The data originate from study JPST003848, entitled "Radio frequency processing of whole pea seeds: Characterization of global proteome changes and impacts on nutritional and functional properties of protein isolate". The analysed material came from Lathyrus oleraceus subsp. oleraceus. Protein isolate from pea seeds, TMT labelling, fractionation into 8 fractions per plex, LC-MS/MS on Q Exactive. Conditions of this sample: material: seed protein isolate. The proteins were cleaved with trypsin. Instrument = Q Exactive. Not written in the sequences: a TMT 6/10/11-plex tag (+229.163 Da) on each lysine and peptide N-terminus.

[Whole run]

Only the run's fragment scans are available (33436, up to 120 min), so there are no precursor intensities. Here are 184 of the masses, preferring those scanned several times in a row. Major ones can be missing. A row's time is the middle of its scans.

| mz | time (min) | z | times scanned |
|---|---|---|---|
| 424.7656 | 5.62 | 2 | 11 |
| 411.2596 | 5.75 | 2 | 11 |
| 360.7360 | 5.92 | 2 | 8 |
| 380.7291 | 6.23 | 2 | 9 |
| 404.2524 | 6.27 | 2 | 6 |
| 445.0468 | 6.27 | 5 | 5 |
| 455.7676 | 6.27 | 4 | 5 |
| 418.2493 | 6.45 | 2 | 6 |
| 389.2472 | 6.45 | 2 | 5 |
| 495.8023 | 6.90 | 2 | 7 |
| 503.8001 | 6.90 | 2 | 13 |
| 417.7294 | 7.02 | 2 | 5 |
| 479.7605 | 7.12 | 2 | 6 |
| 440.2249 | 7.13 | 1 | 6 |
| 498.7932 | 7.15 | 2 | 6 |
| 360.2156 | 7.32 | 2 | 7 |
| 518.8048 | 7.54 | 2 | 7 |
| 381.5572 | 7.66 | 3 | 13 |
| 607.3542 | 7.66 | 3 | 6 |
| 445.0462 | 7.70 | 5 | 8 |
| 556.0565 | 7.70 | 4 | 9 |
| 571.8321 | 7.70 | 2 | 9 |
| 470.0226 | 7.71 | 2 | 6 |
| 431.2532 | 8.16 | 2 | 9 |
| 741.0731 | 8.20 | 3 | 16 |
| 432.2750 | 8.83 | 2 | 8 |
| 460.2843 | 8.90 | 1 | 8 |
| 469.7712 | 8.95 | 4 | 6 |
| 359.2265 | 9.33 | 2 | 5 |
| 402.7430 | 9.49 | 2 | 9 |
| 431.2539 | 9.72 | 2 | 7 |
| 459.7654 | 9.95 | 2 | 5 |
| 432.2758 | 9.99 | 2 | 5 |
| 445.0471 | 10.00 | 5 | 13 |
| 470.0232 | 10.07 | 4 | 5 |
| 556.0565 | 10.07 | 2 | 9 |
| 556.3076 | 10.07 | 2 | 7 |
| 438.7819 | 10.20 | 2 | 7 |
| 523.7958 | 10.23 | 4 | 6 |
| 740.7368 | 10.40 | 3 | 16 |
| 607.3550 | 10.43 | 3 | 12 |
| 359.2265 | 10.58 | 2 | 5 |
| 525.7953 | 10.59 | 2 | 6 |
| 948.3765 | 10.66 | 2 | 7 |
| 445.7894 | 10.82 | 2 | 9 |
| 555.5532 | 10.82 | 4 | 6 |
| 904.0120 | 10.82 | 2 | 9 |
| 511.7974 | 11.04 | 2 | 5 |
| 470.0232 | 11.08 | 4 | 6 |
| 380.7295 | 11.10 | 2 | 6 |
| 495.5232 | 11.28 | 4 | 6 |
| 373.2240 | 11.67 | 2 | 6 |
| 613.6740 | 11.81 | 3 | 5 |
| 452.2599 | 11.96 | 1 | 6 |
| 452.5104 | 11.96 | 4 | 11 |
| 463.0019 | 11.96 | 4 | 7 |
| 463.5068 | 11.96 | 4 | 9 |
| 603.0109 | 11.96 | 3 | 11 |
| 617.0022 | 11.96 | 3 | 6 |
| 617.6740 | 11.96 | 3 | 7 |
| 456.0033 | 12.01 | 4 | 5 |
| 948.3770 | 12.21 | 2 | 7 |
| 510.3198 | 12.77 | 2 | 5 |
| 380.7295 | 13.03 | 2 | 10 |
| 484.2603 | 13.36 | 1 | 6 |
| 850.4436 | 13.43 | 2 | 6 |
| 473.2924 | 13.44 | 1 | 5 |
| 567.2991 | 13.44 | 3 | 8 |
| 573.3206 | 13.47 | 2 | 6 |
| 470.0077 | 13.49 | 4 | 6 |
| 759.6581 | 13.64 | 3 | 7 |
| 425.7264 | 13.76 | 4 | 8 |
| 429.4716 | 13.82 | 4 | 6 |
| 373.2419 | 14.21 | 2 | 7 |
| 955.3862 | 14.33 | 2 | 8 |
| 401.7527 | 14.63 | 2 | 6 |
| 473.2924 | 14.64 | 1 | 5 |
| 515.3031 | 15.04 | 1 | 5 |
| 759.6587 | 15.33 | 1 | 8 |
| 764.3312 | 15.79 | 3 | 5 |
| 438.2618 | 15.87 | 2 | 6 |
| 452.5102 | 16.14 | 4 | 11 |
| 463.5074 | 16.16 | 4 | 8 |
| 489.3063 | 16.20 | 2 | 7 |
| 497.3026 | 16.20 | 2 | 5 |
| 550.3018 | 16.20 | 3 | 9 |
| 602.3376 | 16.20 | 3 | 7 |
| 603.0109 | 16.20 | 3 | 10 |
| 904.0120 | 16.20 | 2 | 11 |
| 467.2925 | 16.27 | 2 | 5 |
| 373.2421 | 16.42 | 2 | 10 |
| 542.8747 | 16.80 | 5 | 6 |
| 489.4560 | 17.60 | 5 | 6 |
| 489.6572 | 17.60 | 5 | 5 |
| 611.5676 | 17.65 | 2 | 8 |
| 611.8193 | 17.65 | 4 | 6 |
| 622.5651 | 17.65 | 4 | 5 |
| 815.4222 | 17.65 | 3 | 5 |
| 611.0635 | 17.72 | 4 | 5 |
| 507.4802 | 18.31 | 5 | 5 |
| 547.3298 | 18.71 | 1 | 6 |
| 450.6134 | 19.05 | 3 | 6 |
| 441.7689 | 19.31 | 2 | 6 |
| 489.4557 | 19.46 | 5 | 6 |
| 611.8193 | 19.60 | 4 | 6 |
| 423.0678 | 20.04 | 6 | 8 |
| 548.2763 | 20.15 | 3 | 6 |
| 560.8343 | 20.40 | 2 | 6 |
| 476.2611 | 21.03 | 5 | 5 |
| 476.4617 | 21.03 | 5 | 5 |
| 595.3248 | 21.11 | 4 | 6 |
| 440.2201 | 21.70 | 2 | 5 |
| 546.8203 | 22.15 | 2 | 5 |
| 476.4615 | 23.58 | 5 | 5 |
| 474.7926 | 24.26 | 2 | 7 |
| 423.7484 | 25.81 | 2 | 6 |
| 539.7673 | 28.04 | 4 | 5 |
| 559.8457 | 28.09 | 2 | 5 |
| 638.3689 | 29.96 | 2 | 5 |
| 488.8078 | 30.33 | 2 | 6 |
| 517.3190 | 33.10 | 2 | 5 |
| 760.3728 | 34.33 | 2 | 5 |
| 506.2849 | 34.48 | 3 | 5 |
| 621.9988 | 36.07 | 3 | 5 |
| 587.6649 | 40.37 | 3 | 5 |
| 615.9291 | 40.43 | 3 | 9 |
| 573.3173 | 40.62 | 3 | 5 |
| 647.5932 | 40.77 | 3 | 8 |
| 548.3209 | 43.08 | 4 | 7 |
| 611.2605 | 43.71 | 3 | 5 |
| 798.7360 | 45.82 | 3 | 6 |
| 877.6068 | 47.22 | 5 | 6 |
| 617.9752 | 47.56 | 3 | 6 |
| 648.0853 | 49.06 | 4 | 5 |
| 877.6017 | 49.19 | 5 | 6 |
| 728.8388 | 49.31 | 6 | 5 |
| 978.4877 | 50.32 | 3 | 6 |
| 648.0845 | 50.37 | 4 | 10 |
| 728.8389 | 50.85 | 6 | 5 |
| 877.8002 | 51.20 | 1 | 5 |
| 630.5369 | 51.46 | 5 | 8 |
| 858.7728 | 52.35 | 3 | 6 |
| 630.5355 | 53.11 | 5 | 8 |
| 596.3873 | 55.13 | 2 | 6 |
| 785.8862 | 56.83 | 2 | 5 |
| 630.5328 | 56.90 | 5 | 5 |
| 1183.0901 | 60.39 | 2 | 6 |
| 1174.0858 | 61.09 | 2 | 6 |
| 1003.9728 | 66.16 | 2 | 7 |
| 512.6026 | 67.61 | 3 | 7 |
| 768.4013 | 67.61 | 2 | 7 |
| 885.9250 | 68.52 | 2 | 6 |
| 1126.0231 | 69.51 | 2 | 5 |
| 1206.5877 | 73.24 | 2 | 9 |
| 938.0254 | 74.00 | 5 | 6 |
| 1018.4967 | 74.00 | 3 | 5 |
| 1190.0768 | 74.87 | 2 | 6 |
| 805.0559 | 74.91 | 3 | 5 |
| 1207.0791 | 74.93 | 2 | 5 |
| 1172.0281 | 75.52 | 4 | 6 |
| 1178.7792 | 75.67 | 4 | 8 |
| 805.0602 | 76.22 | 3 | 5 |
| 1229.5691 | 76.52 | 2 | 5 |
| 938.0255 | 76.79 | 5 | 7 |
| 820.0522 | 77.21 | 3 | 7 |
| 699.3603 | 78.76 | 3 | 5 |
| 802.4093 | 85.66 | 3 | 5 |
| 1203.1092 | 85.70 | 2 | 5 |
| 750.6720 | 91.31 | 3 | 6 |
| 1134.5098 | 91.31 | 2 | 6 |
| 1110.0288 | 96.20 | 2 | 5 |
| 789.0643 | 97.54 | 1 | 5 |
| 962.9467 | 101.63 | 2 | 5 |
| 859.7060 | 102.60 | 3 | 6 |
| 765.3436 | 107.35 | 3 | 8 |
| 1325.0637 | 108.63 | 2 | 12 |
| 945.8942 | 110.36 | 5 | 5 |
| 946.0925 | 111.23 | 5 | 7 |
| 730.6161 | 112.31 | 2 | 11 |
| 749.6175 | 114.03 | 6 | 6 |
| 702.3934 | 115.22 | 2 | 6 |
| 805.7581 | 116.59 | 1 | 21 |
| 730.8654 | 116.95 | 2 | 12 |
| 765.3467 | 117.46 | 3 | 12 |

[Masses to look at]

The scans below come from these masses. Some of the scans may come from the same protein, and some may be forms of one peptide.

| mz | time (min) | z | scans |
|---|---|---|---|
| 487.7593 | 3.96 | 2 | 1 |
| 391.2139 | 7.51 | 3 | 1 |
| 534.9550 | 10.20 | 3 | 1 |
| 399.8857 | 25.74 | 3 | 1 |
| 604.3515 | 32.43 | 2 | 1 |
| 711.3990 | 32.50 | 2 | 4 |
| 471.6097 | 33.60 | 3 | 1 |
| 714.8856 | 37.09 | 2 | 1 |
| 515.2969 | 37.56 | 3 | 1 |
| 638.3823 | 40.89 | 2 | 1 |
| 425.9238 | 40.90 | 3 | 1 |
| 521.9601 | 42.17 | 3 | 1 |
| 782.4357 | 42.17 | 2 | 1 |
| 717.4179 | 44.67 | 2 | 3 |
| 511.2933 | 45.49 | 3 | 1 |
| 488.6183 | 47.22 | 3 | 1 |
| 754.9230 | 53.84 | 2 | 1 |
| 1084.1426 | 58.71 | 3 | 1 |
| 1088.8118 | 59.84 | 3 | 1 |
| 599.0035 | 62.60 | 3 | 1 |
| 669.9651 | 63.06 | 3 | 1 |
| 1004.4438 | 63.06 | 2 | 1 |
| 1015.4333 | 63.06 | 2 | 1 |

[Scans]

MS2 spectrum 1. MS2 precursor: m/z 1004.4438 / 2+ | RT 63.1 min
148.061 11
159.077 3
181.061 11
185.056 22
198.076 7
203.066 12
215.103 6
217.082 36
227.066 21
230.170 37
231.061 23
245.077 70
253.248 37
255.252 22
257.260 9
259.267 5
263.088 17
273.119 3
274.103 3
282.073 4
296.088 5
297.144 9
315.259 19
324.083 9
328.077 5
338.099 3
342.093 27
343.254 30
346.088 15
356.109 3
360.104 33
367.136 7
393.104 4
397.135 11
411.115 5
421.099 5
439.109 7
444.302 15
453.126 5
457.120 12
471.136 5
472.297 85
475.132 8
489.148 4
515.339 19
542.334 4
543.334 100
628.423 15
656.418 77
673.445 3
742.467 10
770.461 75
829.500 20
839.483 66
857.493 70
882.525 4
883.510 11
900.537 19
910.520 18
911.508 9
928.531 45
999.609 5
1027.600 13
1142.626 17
Ranking:
  LEALNSAVDEDEDDDE, probability 99%
Peak labels: 148.061 y1, 159.077 int. SA, 203.066 int. DD-CO, 215.103 int. VD, 230.170 cleaved tag, 231.061 int. DD, 245.077 y2-H2O, 263.088 y2, 273.119 int. NSA, 315.259 a1, 343.254 b1, 346.088 int. DDD, 360.104 y3-H2O, 444.302 a2, 472.297 b2, 475.132 y4-H2O, 489.148 int. DEDE, 515.339 a3, 543.334 b3, 628.423 a4, 656.418 b4, 742.467 a5, 770.461 b5, 829.500 a6, 839.483 b6-H2O, 857.493 b6, 900.537 a7, 910.520 b7-H2O, 911.508 b7-NH3, 928.531 b7, 999.609 a8, 1027.600 b8, 1142.626 b9

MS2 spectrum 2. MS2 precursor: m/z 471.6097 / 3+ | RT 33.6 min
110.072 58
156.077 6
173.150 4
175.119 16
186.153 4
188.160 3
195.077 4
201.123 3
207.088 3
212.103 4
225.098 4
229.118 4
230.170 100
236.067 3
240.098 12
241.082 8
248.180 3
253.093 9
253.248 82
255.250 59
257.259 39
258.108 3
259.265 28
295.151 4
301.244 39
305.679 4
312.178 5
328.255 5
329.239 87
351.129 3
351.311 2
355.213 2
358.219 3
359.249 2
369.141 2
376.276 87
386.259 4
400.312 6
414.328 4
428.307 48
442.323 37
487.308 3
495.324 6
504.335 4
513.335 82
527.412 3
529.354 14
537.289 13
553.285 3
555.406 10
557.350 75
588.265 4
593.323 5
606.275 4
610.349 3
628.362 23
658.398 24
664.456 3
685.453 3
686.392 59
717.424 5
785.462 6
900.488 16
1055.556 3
Ranking:
  VVEEVDHK, probability 99%
Peak labels: 110.072 immonium H, 201.123 int. VE-CO, 225.098 int. DH-CO, 229.118 int. VE, 230.170 cleaved tag, 253.093 int. DH, 301.244 a1, 305.679 y3-H2O 2+, 329.239 b1, 355.213 y4-H2O 2+, 359.249 y1-NH3, 376.276 y1, 400.312 a2, 428.307 b2, 495.324 y2-H2O, 513.335 y2, 529.354 a3, 557.350 b3, 610.349 y3-H2O, 628.362 y3, 658.398 a4, 686.392 b4, 785.462 b5, 900.488 b6

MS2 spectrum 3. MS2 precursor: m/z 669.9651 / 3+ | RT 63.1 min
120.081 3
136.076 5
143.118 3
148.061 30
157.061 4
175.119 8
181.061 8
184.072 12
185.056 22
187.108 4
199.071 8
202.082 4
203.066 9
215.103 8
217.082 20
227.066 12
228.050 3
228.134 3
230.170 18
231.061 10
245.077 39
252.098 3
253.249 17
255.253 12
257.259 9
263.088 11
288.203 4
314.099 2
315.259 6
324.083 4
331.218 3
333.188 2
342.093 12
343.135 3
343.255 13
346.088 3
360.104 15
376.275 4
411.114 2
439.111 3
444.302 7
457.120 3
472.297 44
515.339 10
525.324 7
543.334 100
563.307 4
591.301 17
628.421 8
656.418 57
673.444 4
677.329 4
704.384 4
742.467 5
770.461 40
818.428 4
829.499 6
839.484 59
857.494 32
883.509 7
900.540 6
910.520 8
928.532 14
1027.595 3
The same neutral mass as scan 1, in a different charge state and at about the same time. Shared peaks include scan 1's b3, b4, b5, b6, b7, b8, y1 and y2.
Ranking:
  LEALNSAVDEDEDDDE, probability 99%
Peak labels: 148.061 y1, 184.072 int. NS-H2O, 187.108 int. VD-CO, 202.082 int. NS, 203.066 int. DD-CO, 215.103 int. VD, 228.134 int. LN, 230.170 cleaved tag, 231.061 int. DD, 245.077 y2-H2O, 263.088 y2, 315.259 a1, 343.255 b1, 346.088 int. DDD, 360.104 y3-H2O, 444.302 a2, 472.297 b2, 515.339 a3, 525.324 b3-H2O, 543.334 b3, 628.421 a4, 656.418 b4, 742.467 a5, 770.461 b5, 829.499 a6, 839.484 b6-H2O, 857.494 b6, 900.540 a7, 910.520 b7-H2O, 928.532 b7, 1027.595 b8
Probable second peptide in the scan: TMEINTENGIMEELR (3+, m/z 670.34): 175.119 y1, 288.203 y2, 591.301 b3, 677.329 y5, 704.384 b4, 818.428 b5

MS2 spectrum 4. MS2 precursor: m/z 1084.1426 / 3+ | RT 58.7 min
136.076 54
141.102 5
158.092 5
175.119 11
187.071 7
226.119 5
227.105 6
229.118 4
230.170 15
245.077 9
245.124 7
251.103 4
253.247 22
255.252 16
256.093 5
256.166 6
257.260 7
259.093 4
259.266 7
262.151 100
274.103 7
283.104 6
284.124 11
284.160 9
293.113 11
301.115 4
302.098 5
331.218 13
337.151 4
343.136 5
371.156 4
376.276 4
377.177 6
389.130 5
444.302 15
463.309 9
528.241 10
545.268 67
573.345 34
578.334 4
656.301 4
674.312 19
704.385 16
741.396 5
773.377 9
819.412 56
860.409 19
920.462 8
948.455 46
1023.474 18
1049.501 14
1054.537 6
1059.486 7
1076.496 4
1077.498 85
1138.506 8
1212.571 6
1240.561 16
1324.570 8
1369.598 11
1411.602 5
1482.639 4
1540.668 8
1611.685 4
Ranking:
  TLEMDEEYEGNVEASGEDYSVEPADSR, probability 99%
Peak labels: 136.076 immonium Y, 158.092 y1-NH3, 175.119 y1, 187.071 int. EG, 227.105 int. EP, 229.118 int. VE, 230.170 cleaved tag, 245.077 int. DE, 245.124 y2-NH3, 251.103 int. YS, 256.093 int. SGE-H2O, 259.093 int. EE, 262.151 y2, 274.103 int. SGE, 283.104 int. EGN-H2O, 284.124 int. PAD, 293.113 int. EY, 301.115 int. EGN, 302.098 int. GED, 331.218 b1, 371.156 int. PADS, 377.177 y3, 389.130 int. SGED, 444.302 b2, 528.241 y5-NH3, 545.268 y5, 573.345 b3, 656.301 y6-H2O, 674.312 y6, 704.385 b4, 773.377 y7, 819.412 b5, 860.409 y8, 920.462 a6, 948.455 b6, 1023.474 y9, 1049.501 a7, 1059.486 b7-H2O, 1077.498 b7, 1138.506 y10, 1212.571 a8, 1240.561 b8, 1324.570 y12, 1369.598 b9, 1411.602 y13, 1482.639 y14, 1540.668 b11, 1611.685 y15

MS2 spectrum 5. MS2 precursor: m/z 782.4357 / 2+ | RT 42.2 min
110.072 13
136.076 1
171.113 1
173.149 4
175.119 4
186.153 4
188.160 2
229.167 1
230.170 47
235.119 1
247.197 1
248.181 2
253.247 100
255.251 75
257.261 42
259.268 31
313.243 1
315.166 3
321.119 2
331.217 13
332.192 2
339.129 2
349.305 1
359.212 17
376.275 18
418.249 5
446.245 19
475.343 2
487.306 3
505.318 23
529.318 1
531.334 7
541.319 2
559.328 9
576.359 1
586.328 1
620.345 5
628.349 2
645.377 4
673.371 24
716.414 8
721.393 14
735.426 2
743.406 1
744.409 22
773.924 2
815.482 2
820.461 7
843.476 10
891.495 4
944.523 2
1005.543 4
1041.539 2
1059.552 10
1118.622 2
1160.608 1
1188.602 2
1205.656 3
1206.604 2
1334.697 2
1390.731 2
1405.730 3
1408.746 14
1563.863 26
Ranking:
  ESLNAVTDEK, probability 99%
Peak labels: 230.170 cleaved tag, 315.166 int. SLN, 331.217 a1, 359.212 b1, 376.275 y1, 418.249 a2, 446.245 b2, 487.306 y2-H2O, 505.318 y2, 531.334 a3, 541.319 b3-H2O, 559.328 b3, 620.345 y3, 645.377 a4, 673.371 b4, 716.414 a5, 721.393 y4, 744.409 b5, 773.924 precursor-NH3 2+, 815.482 a6, 820.461 y5, 843.476 b6, 891.495 y6, 944.523 b7, 1005.543 y7, 1041.539 b8-H2O, 1059.552 b8, 1118.622 y8, 1188.602 b9, 1205.656 y9, 1563.863 precursor

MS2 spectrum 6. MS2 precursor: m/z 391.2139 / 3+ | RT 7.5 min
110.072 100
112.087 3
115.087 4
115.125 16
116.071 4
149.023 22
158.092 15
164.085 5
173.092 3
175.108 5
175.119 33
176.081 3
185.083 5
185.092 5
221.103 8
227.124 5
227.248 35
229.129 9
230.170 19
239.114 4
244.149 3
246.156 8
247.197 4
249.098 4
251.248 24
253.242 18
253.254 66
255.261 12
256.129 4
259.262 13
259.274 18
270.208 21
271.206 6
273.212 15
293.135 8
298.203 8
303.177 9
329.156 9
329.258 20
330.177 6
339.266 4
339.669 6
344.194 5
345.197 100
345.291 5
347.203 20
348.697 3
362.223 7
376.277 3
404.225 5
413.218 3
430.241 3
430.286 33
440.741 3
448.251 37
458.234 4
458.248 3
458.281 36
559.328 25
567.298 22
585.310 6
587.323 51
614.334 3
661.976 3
Ranking:
  DIEHTTAR, probability 99%
Peak labels: 110.072 immonium H, 112.087 immonium R-NH3, 158.092 y1-NH3, 173.092 int. TA, 175.119 y1, 221.103 int. HT-H2O, 229.129 y2-NH3, 230.170 cleaved tag, 239.114 int. HT, 246.156 y2, 330.177 y3-NH3, 345.197 b1, 347.203 y3, 413.218 b5 2+, 430.241 y4-H2O, 430.286 a2, 448.251 y4, 458.281 b2, 559.328 a3, 567.298 y5-H2O, 585.310 y5, 587.323 b3

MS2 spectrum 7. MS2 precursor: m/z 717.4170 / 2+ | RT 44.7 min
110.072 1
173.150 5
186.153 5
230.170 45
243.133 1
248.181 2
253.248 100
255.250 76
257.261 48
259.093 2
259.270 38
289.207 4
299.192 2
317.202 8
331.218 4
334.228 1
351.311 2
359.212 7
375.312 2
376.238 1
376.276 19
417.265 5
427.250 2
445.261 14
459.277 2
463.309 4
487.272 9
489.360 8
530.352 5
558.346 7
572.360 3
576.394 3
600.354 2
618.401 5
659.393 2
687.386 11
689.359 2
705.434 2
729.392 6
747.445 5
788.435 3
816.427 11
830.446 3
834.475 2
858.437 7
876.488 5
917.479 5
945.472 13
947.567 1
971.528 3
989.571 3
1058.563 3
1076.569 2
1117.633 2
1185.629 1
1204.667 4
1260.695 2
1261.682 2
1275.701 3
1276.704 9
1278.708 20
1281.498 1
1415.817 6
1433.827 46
Ranking:
  SQLEEELK, probability 99%
Peak labels: 230.170 cleaved tag, 289.207 a1, 317.202 b1, 376.276 y1, 417.265 a2, 427.250 b2-H2O, 445.261 b2, 489.360 y2, 530.352 a3, 558.346 b3, 618.401 y3, 659.393 a4, 687.386 b4, 747.445 y4, 788.435 a5, 816.427 b5, 876.488 y5, 917.479 a6, 945.472 b6, 989.571 y6, 1058.563 b7, 1117.633 y7, 1433.827 precursor

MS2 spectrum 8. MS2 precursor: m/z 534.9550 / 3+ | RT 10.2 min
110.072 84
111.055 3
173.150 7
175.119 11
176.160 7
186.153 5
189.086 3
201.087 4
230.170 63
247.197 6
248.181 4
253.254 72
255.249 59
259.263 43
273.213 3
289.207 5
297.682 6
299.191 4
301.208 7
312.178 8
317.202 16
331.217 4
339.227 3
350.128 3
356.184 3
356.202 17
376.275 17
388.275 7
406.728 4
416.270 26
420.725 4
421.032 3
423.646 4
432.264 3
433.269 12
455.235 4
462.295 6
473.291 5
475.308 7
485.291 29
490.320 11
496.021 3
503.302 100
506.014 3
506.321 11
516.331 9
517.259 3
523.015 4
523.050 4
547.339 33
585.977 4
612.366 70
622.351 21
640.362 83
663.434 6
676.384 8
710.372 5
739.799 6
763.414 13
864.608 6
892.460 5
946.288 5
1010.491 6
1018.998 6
Ranking:
  SVSHAESEGNK, probability 99%
Peak labels: 110.072 immonium H, 201.087 int. AE, 230.170 cleaved tag, 289.207 a1, 317.202 b1, 356.202 b5 2+, 376.275 y1, 388.275 a2, 416.270 b2, 420.725 b6 2+, 455.235 b7-H2O 2+, 473.291 y2-NH3, 475.308 a3, 485.291 b3-H2O, 490.320 y2, 503.302 b3, 547.339 y3, 612.366 a4, 622.351 b4-H2O, 640.362 b4, 676.384 y4, 763.414 y5, 892.460 y6

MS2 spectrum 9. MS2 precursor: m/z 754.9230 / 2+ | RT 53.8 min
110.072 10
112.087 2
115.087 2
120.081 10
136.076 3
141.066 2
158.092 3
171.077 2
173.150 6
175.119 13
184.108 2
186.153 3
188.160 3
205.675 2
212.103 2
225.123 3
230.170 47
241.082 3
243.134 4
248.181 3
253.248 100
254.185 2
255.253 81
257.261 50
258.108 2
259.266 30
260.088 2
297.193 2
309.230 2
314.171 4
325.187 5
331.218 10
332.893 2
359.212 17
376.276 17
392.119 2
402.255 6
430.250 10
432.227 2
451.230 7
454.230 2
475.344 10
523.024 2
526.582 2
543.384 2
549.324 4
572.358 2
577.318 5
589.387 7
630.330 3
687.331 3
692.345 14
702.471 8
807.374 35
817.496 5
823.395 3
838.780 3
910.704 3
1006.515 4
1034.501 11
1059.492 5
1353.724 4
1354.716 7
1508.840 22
Ranking:
  EAFDDLNVK, probability 99%
Peak labels: 120.081 immonium F, 230.170 cleaved tag, 331.218 a1, 359.212 b1, 376.276 y1, 402.255 a2, 430.250 b2, 475.344 y2, 549.324 a3, 572.358 y3-NH3, 577.318 b3, 589.387 y3, 692.345 b4, 702.471 y4, 807.374 b5, 817.496 y5, 1034.501 b7, 1508.840 precursor

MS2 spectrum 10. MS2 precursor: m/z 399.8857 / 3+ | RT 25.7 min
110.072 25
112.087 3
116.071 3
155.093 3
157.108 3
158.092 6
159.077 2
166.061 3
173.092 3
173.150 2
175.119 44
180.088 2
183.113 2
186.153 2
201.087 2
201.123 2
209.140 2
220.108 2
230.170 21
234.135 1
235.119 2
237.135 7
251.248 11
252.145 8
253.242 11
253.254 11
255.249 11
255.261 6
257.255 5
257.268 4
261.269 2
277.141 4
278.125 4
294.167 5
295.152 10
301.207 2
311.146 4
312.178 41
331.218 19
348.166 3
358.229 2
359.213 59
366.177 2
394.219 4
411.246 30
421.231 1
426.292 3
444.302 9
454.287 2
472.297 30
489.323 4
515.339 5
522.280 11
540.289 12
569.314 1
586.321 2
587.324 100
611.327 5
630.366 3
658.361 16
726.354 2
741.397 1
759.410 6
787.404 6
Ranking:
  ELDAEVHR, probability 99%
Peak labels: 110.072 immonium H, 112.087 immonium R-NH3, 157.108 y1-H2O, 158.092 y1-NH3, 173.092 int. AE-CO, 175.119 y1, 201.087 int. AE, 209.140 int. VH-CO, 230.170 cleaved tag, 237.135 int. VH, 294.167 y2-H2O, 295.152 y2-NH3, 312.178 y2, 331.218 a1, 348.166 int. EVH-H2O, 359.213 b1, 366.177 int. EVH, 394.219 y3-NH3, 411.246 y3, 444.302 a2, 454.287 b2-H2O, 472.297 b2, 522.280 y4-H2O, 540.289 y4, 569.314 b3-H2O, 587.324 b3, 611.327 y5, 630.366 a4, 658.361 b4, 726.354 y6, 759.410 a5, 787.404 b5

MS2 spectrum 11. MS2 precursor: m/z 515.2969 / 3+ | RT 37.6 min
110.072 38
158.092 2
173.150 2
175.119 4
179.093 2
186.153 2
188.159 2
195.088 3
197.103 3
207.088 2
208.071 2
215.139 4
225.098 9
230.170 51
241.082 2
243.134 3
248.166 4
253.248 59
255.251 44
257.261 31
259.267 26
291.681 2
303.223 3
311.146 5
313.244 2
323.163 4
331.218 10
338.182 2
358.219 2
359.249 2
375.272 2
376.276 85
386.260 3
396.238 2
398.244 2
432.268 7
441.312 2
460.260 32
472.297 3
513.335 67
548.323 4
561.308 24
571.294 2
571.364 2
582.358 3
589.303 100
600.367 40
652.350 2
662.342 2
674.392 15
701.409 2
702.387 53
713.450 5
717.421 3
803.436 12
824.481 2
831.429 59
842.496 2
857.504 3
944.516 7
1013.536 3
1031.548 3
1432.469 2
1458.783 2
Ranking:
  TEELELSHK, probability 99%
Peak labels: 110.072 immonium H, 197.103 int. SH-CO, 207.088 int. SH-H2O, 215.139 int. EL-CO, 225.098 int. SH, 230.170 cleaved tag, 243.134 int. EL, 291.681 y3-H2O 2+, 303.223 a1, 331.218 b1, 338.182 int. LSH, 359.249 y1-NH3, 376.276 y1, 432.268 a2, 460.260 b2, 513.335 y2, 561.308 a3, 571.294 b3-H2O, 582.358 y3-H2O, 589.303 b3, 600.367 y3, 674.392 a4, 702.387 b4, 713.450 y4, 803.436 a5, 824.481 y5-H2O, 831.429 b5, 842.496 y5, 944.516 b6, 1013.536 b7-H2O, 1031.548 b7

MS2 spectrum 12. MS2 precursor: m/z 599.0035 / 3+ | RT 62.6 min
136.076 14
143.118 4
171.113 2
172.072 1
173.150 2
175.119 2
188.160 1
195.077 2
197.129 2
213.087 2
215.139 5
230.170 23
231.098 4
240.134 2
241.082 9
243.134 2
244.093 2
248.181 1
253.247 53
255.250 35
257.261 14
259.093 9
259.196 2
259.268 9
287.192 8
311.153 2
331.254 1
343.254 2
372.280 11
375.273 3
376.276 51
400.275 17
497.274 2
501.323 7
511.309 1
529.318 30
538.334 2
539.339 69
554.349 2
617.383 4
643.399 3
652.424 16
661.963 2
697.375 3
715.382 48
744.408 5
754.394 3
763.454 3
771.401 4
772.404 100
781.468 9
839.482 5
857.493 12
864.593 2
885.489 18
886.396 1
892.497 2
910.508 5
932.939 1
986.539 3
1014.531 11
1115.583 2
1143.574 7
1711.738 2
Ranking:
  GIEADGIEELYK, probability 50%
  GIEADGLEELYK, probability 50%
The sequence fits with Ile and with Leu.
Peak labels under the best match: 136.076 immonium Y, 143.118 int. GI-CO, 171.113 int. GI, 215.139 int. IE-CO, 230.170 cleaved tag, 231.098 int. EE-CO, 241.082 int. EE-H2O, 243.134 int. IE, 244.093 int. ADG, 259.093 int. EE, 259.196 a1, 287.192 b1, 372.280 a2, 376.276 y1, 400.275 b2, 501.323 a3, 511.309 b3-H2O, 529.318 b3, 539.339 y2, 652.424 y3, 697.375 b5-H2O, 715.382 b5, 744.408 a6, 754.394 b6-H2O, 763.454 y4-H2O, 772.404 b6, 781.468 y4, 857.493 a7, 885.489 b7, 892.497 y5-H2O, 910.508 y5, 986.539 a8, 1014.531 b8, 1115.583 a9, 1143.574 b9

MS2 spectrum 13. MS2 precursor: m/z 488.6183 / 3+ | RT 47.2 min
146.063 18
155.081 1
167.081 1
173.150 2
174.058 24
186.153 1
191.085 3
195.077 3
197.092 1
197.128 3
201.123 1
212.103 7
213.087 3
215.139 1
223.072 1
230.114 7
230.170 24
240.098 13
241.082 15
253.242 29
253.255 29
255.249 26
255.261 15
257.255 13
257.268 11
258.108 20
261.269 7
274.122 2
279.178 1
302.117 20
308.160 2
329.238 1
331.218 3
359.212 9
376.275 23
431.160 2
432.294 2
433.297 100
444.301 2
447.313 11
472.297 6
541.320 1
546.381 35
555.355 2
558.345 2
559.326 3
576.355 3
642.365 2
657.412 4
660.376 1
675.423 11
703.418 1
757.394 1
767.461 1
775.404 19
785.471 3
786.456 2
Ranking:
  ELSTDLEAK, probability 99%
Peak labels: 230.170 cleaved tag, 331.218 a1, 359.212 b1, 376.275 y1, 444.301 a2, 447.313 y2, 472.297 b2, 541.320 b3-H2O, 558.345 y3-H2O, 559.326 b3, 576.355 y3, 642.365 b4-H2O, 660.376 b4, 757.394 b5-H2O, 775.404 b5, 786.456 y5-H2O

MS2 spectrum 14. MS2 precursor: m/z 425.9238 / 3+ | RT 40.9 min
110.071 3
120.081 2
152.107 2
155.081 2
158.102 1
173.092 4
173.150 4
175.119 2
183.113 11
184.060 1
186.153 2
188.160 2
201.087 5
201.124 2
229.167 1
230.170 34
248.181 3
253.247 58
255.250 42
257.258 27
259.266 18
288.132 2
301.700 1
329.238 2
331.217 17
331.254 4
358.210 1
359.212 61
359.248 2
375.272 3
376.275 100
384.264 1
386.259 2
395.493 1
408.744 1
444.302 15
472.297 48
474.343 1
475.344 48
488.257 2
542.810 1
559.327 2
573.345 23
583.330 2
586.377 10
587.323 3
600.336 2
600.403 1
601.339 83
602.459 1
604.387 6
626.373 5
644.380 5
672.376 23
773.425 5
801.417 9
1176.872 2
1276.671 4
Ranking:
  ELEAEVK, probability 98%
Peak labels: 173.092 int. EA-CO, 201.087 int. EA, 230.170 cleaved tag, 331.217 a1, 359.212 b1, 359.248 y1-NH3, 376.275 y1, 444.302 a2, 472.297 b2, 475.344 y2, 573.345 a3, 583.330 b3-H2O, 586.377 y3-H2O, 601.339 b3, 604.387 y3, 644.380 a4, 672.376 b4, 773.425 a5, 801.417 b5

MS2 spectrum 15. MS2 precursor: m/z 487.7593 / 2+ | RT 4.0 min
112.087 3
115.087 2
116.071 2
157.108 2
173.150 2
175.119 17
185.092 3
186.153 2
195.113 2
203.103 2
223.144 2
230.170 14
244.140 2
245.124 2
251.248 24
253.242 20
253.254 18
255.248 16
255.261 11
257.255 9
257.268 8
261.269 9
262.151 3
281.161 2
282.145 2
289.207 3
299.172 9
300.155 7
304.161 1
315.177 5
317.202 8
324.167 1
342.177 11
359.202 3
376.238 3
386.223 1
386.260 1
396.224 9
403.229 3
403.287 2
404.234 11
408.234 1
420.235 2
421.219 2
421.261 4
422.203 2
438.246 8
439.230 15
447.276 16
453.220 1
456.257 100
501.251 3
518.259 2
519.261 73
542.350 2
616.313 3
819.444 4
Ranking:
  SSDPPSR, probability 99%
Peak labels: 112.087 immonium R-NH3, 157.108 y1-H2O, 175.119 y1, 185.092 int. PS, 195.113 int. PP, 230.170 cleaved tag, 244.140 y2-H2O, 245.124 y2-NH3, 262.151 y2, 282.145 int. PPS, 289.207 a1, 317.202 b1, 342.177 y3-NH3, 359.202 y3, 376.238 a2, 386.223 b2-H2O, 404.234 b2, 438.246 y4-H2O, 439.230 y4-NH3, 456.257 y4, 501.251 b3-H2O, 519.261 b3, 616.313 b4

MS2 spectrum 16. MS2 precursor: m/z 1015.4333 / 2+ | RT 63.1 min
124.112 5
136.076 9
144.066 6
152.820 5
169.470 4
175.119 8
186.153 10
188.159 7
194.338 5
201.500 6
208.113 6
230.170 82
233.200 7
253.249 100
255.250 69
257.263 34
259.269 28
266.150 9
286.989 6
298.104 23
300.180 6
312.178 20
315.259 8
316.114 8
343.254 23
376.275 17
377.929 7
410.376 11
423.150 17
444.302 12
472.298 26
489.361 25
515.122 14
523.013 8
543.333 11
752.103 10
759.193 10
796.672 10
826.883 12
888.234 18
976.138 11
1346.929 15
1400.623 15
Ranking:
  LEALNSAVDEDEDDDE and a sodium ion in place of a proton (+21.982 Da), position not fixed by the fragments, probability 40%
Peak labels: 230.170 cleaved tag, 315.259 a1, 343.254 b1, 444.302 a2, 472.298 b2, 515.122 y4, 543.333 b3, 759.193 y6, 888.234 y7

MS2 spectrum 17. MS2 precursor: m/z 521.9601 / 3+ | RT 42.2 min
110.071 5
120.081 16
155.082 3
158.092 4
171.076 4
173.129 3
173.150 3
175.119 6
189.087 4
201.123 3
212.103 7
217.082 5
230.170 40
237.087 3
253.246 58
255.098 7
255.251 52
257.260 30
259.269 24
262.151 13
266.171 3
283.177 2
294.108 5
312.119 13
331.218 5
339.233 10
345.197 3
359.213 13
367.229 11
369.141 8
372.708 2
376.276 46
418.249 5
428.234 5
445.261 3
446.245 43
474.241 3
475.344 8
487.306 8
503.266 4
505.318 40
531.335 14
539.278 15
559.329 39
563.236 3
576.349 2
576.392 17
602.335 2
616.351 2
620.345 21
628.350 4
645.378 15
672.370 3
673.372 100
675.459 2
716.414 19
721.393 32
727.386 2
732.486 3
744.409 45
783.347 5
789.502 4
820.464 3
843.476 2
The same neutral mass as scan 5, at another charge and at about the same time. The peaks in common include that scan's b4, b5, b6, y1, y2, y3, y4 and y5.
Ranking:
  ESLNAVTDEK, probability 99%
Peak labels: 173.129 int. SL-CO, 189.087 int. TD-CO, 201.123 int. SL, 217.082 int. TD, 230.170 cleaved tag, 331.218 a1, 359.213 b1, 376.276 y1, 418.249 a2, 428.234 b2-H2O, 446.245 b2, 487.306 y2-H2O, 505.318 y2, 531.335 a3, 559.329 b3, 602.335 y3-H2O, 620.345 y3, 645.378 a4, 673.372 b4, 716.414 a5, 721.393 y4, 727.386 b5-NH3, 744.409 b5, 820.464 y5, 843.476 b6

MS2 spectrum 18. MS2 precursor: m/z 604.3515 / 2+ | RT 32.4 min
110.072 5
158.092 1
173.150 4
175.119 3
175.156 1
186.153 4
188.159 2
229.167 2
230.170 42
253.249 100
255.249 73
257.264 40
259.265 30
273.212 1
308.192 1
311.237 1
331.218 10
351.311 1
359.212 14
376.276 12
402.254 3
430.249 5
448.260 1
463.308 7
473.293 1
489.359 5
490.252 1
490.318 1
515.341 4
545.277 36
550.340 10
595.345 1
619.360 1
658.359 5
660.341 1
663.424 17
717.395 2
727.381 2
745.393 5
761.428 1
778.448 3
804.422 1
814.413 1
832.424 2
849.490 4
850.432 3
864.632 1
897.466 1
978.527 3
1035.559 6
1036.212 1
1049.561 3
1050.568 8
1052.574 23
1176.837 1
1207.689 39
Ranking:
  EADLSSK, probability 99%
Peak labels: 230.170 cleaved tag, 331.218 a1, 359.212 b1, 376.276 y1, 402.254 a2, 430.249 b2, 463.308 y2, 545.277 b3, 550.340 y3, 595.345 precursor-H2O 2+, 658.359 b4, 663.424 y4, 717.395 a5, 727.381 b5-H2O, 745.393 b5, 761.428 y5-NH3, 778.448 y5, 814.413 b6-H2O, 832.424 b6, 849.490 y6, 1207.689 precursor

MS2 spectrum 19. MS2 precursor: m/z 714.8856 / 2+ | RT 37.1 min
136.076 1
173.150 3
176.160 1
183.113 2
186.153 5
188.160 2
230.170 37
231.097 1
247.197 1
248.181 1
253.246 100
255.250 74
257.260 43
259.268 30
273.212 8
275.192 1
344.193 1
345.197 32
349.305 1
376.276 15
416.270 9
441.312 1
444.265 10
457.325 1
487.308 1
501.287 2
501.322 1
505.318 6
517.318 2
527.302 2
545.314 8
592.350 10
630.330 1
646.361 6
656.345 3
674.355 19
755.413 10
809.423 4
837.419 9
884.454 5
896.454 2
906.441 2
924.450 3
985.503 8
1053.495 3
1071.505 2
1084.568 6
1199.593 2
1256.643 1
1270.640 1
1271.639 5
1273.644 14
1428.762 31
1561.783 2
Ranking:
  DVTEYSEK, probability 99%
Peak labels: 136.076 immonium Y, 230.170 cleaved tag, 345.197 b1, 376.276 y1, 416.270 a2, 444.265 b2, 487.308 y2-H2O, 505.318 y2, 517.318 a3, 527.302 b3-H2O, 545.314 b3, 592.350 y3, 646.361 a4, 656.345 b4-H2O, 674.355 b4, 755.413 y4, 809.423 a5, 837.419 b5, 884.454 y5, 896.454 a6, 906.441 b6-H2O, 924.450 b6, 985.503 y6, 1053.495 b7, 1084.568 y7, 1428.762 precursor

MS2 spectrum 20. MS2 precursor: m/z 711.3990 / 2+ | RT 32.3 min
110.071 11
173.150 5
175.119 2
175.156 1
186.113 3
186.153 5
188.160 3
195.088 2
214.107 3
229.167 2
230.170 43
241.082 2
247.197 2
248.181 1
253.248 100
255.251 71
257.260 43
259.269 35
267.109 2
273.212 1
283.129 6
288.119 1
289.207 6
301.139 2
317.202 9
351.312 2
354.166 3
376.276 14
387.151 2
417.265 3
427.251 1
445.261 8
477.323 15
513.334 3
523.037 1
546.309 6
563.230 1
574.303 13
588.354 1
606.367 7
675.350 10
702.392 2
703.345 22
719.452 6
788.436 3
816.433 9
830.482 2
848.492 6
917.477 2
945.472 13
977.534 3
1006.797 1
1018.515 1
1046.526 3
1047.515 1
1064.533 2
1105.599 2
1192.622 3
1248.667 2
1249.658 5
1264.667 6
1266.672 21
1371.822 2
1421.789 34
Ranking:
  SQEELETK, probability 99%
Peak labels: 230.170 cleaved tag, 289.207 a1, 317.202 b1, 376.276 y1, 387.151 int. QEE, 417.265 a2, 427.251 b2-H2O, 445.261 b2, 477.323 y2, 546.309 a3, 574.303 b3, 588.354 y3-H2O, 606.367 y3, 675.350 a4, 702.392 precursor-H2O 2+, 703.345 b4, 719.452 y4, 788.436 a5, 816.433 b5, 830.482 y5-H2O, 848.492 y5, 917.477 a6, 945.472 b6, 977.534 y6, 1046.526 b7, 1105.599 y7, 1421.789 precursor

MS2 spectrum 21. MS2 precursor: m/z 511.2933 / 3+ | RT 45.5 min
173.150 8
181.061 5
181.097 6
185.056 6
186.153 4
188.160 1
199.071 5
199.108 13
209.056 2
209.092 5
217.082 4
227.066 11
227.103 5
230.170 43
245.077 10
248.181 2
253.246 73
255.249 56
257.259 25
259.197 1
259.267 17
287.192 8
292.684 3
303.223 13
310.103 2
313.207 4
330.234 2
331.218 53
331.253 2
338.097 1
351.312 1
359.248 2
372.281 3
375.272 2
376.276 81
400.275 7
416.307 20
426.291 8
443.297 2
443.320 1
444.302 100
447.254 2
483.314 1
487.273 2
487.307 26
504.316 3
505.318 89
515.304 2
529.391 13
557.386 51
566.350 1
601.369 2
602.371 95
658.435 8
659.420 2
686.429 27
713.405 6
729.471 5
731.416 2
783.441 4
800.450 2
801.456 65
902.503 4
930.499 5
Ranking:
  TLIEDEPEK, probability 99%
Peak labels: 199.108 int. EP-CO, 209.092 int. EP-H2O, 217.082 int. ED-CO, 227.066 int. ED-H2O, 227.103 int. EP, 230.170 cleaved tag, 245.077 int. ED, 292.684 y3-H2O 2+, 303.223 a1, 331.218 b1, 359.248 y1-NH3, 376.276 y1, 416.307 a2, 426.291 b2-H2O, 444.302 b2, 487.307 y2-H2O, 505.318 y2, 529.391 a3, 557.386 b3, 602.371 y3, 658.435 a4, 686.429 b4, 713.405 y4-H2O, 731.416 y4, 783.441 b5-H2O, 801.456 b5, 902.503 a6, 930.499 b6

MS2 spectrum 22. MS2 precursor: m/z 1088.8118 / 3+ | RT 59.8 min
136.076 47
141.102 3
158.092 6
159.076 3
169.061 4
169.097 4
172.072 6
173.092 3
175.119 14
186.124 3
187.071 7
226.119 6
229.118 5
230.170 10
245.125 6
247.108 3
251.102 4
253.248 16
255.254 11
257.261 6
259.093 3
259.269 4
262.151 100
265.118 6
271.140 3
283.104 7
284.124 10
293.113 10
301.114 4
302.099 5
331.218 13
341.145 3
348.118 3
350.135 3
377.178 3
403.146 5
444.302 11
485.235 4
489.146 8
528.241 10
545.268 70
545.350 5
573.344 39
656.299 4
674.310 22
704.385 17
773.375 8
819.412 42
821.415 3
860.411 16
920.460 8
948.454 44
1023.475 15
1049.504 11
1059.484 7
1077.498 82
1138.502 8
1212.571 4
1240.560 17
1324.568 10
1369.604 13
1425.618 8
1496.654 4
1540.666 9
Ranking:
  TLEMDEEYEGNVEATGEDYSVEPADSR, probability 99%
Peak labels: 136.076 immonium Y, 141.102 int. PA-CO, 158.092 y1-NH3, 159.076 int. TG, 169.061 int. EG-H2O, 169.097 int. PA, 172.072 int. GN, 173.092 int. AT, 175.119 y1, 187.071 int. EG, 229.118 int. VE, 230.170 cleaved tag, 245.125 y2-NH3, 251.102 int. YS, 259.093 int. EE, 262.151 y2, 265.118 int. EY-CO, 271.140 int. GNV, 283.104 int. EGN-H2O, 284.124 int. PAD, 293.113 int. EY, 301.114 int. EGN, 302.099 int. GED, 331.218 b1, 350.135 int. YEG, 377.178 y3, 403.146 int. TGED, 444.302 b2, 528.241 y5-NH3, 545.268 y5, 545.350 a3, 573.344 b3, 656.299 y6-H2O, 674.310 y6, 704.385 b4, 773.375 y7, 819.412 b5, 860.411 y8, 920.460 a6, 948.454 b6, 1023.475 y9, 1049.504 a7, 1059.484 b7-H2O, 1077.498 b7, 1138.502 y10, 1212.571 a8, 1240.560 b8, 1324.568 y12, 1369.604 b9, 1425.618 y13, 1496.654 y14, 1540.666 b11

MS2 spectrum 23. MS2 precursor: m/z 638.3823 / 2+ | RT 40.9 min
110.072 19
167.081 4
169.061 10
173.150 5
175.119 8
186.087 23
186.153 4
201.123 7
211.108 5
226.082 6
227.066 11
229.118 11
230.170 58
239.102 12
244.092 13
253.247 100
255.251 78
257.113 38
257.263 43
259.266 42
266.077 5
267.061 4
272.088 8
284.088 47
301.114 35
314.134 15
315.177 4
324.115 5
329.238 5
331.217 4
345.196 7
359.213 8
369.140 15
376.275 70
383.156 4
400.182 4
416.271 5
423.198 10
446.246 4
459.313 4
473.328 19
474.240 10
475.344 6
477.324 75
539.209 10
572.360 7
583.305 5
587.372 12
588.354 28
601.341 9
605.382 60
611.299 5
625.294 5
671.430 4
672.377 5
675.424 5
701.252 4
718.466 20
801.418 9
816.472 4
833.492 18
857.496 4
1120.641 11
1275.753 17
Same neutral mass as scan 14, in a different charge state and at about the same time. Recurring here: scan 14's b1, b3, b4, b5, y1 and y2.
Ranking:
  ELEAEVK, probability 90%
Peak labels: 230.170 cleaved tag, 331.217 a1, 359.213 b1, 376.275 y1, 475.344 y2, 601.341 b3, 672.377 b4, 675.424 y4, 801.418 b5, 1275.753 precursor

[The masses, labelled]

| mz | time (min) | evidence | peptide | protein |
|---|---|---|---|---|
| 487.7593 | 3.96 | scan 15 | SSDPPSR | Uncharacterized protein (A0A9D4VSV0) |
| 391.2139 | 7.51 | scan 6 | DIEHTTAR | Uncharacterized protein (A0A9D4VSV0) |
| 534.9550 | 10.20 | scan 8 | SVSHAESEGNK | Uncharacterized protein (A0A9D4VSV0) |
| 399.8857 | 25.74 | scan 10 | ELDAEVHR | 60S ribosomal protein L5 (A0A9D5AU47) |
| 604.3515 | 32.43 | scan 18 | EADLSSK | Uncharacterized protein (A0A9D4VSV0) |
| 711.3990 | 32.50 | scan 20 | SQEELETK | Uncharacterized protein (A0A9D4VSV0) |
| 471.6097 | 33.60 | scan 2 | VVEEVDHK | Uncharacterized protein (A0A9D4VSV0) |
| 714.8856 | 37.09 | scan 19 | DVTEYSEK | Uncharacterized protein (A0A9D4VSV0) |
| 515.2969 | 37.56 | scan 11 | TEELELSHK | Uncharacterized protein (A0A9D4VSV0) |
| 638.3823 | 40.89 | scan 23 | ELEAEVK | Uncharacterized protein (A0A9D4VSV0) |
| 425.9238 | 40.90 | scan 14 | ELEAEVK | Uncharacterized protein (A0A9D4VSV0) |
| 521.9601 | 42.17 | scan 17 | ESLNAVTDEK | Uncharacterized protein (A0A9D4VSV0) |
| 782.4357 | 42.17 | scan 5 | ESLNAVTDEK | Uncharacterized protein (A0A9D4VSV0) |
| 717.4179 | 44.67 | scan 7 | SQLEEELK | Uncharacterized protein (A0A9D4VSV0) |
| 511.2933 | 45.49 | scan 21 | TLIEDEPEK | 60S ribosomal protein L5 (A0A9D5AU47) |
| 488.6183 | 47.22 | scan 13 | ELSTDLEAK | Uncharacterized protein (A0A9D4VSV0) |
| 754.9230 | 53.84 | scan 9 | EAFDDLNVK | Uncharacterized protein (A0A9D4VSV0) |
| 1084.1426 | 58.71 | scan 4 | TLEMDEEYEGNVEASGEDYSVEPADSR | a variant or close relative of 60S ribosomal protein L5 (A0A9D5AU47) |
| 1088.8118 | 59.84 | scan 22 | TLEMDEEYEGNVEATGEDYSVEPADSR | 60S ribosomal protein L5 (A0A9D5AU47) |
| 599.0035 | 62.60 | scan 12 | GIEADGIEELYK (I or L uncertain) | 60S ribosomal protein L5 (A0A9D5AU47) |
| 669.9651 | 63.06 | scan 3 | LEALNSAVDEDEDDDE | a variant or close relative of 60S ribosomal protein L5 (A0A9D5AU47) |
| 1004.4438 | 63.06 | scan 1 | LEALNSAVDEDEDDDE | a variant or close relative of 60S ribosomal protein L5 (A0A9D5AU47) |
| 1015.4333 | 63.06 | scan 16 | LEALNSAVDEDEDDDE with a sodium ion in place of a proton (+21.982 Da) (unlocalised) (only a guess) | a variant or close relative of 60S ribosomal protein L5 (A0A9D5AU47), if the peptide is right |

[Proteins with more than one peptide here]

- Scans 1, 3, 4, 10, 12, 21 and 22: 6 peptides of 60S ribosomal protein L5 (KIW84_045387, A0A9D5AU47) or of its close relatives. Scan 16 may belong here too.
- Scans 2, 5, 6, 7, 8, 9, 11, 13, 14, 15, 17, 18, 19, 20 and 23: 13 peptides of Uncharacterized protein (KIW84_074098, A0A9D4VSV0). These scans cover residues 16-23, 75-81, 92-98, 132-140, 179-187, 219-229, 413-421, 526-533, 577-584, 700-709, 778-785, 1187-1193 and 1245-1252 of its 1360 residues.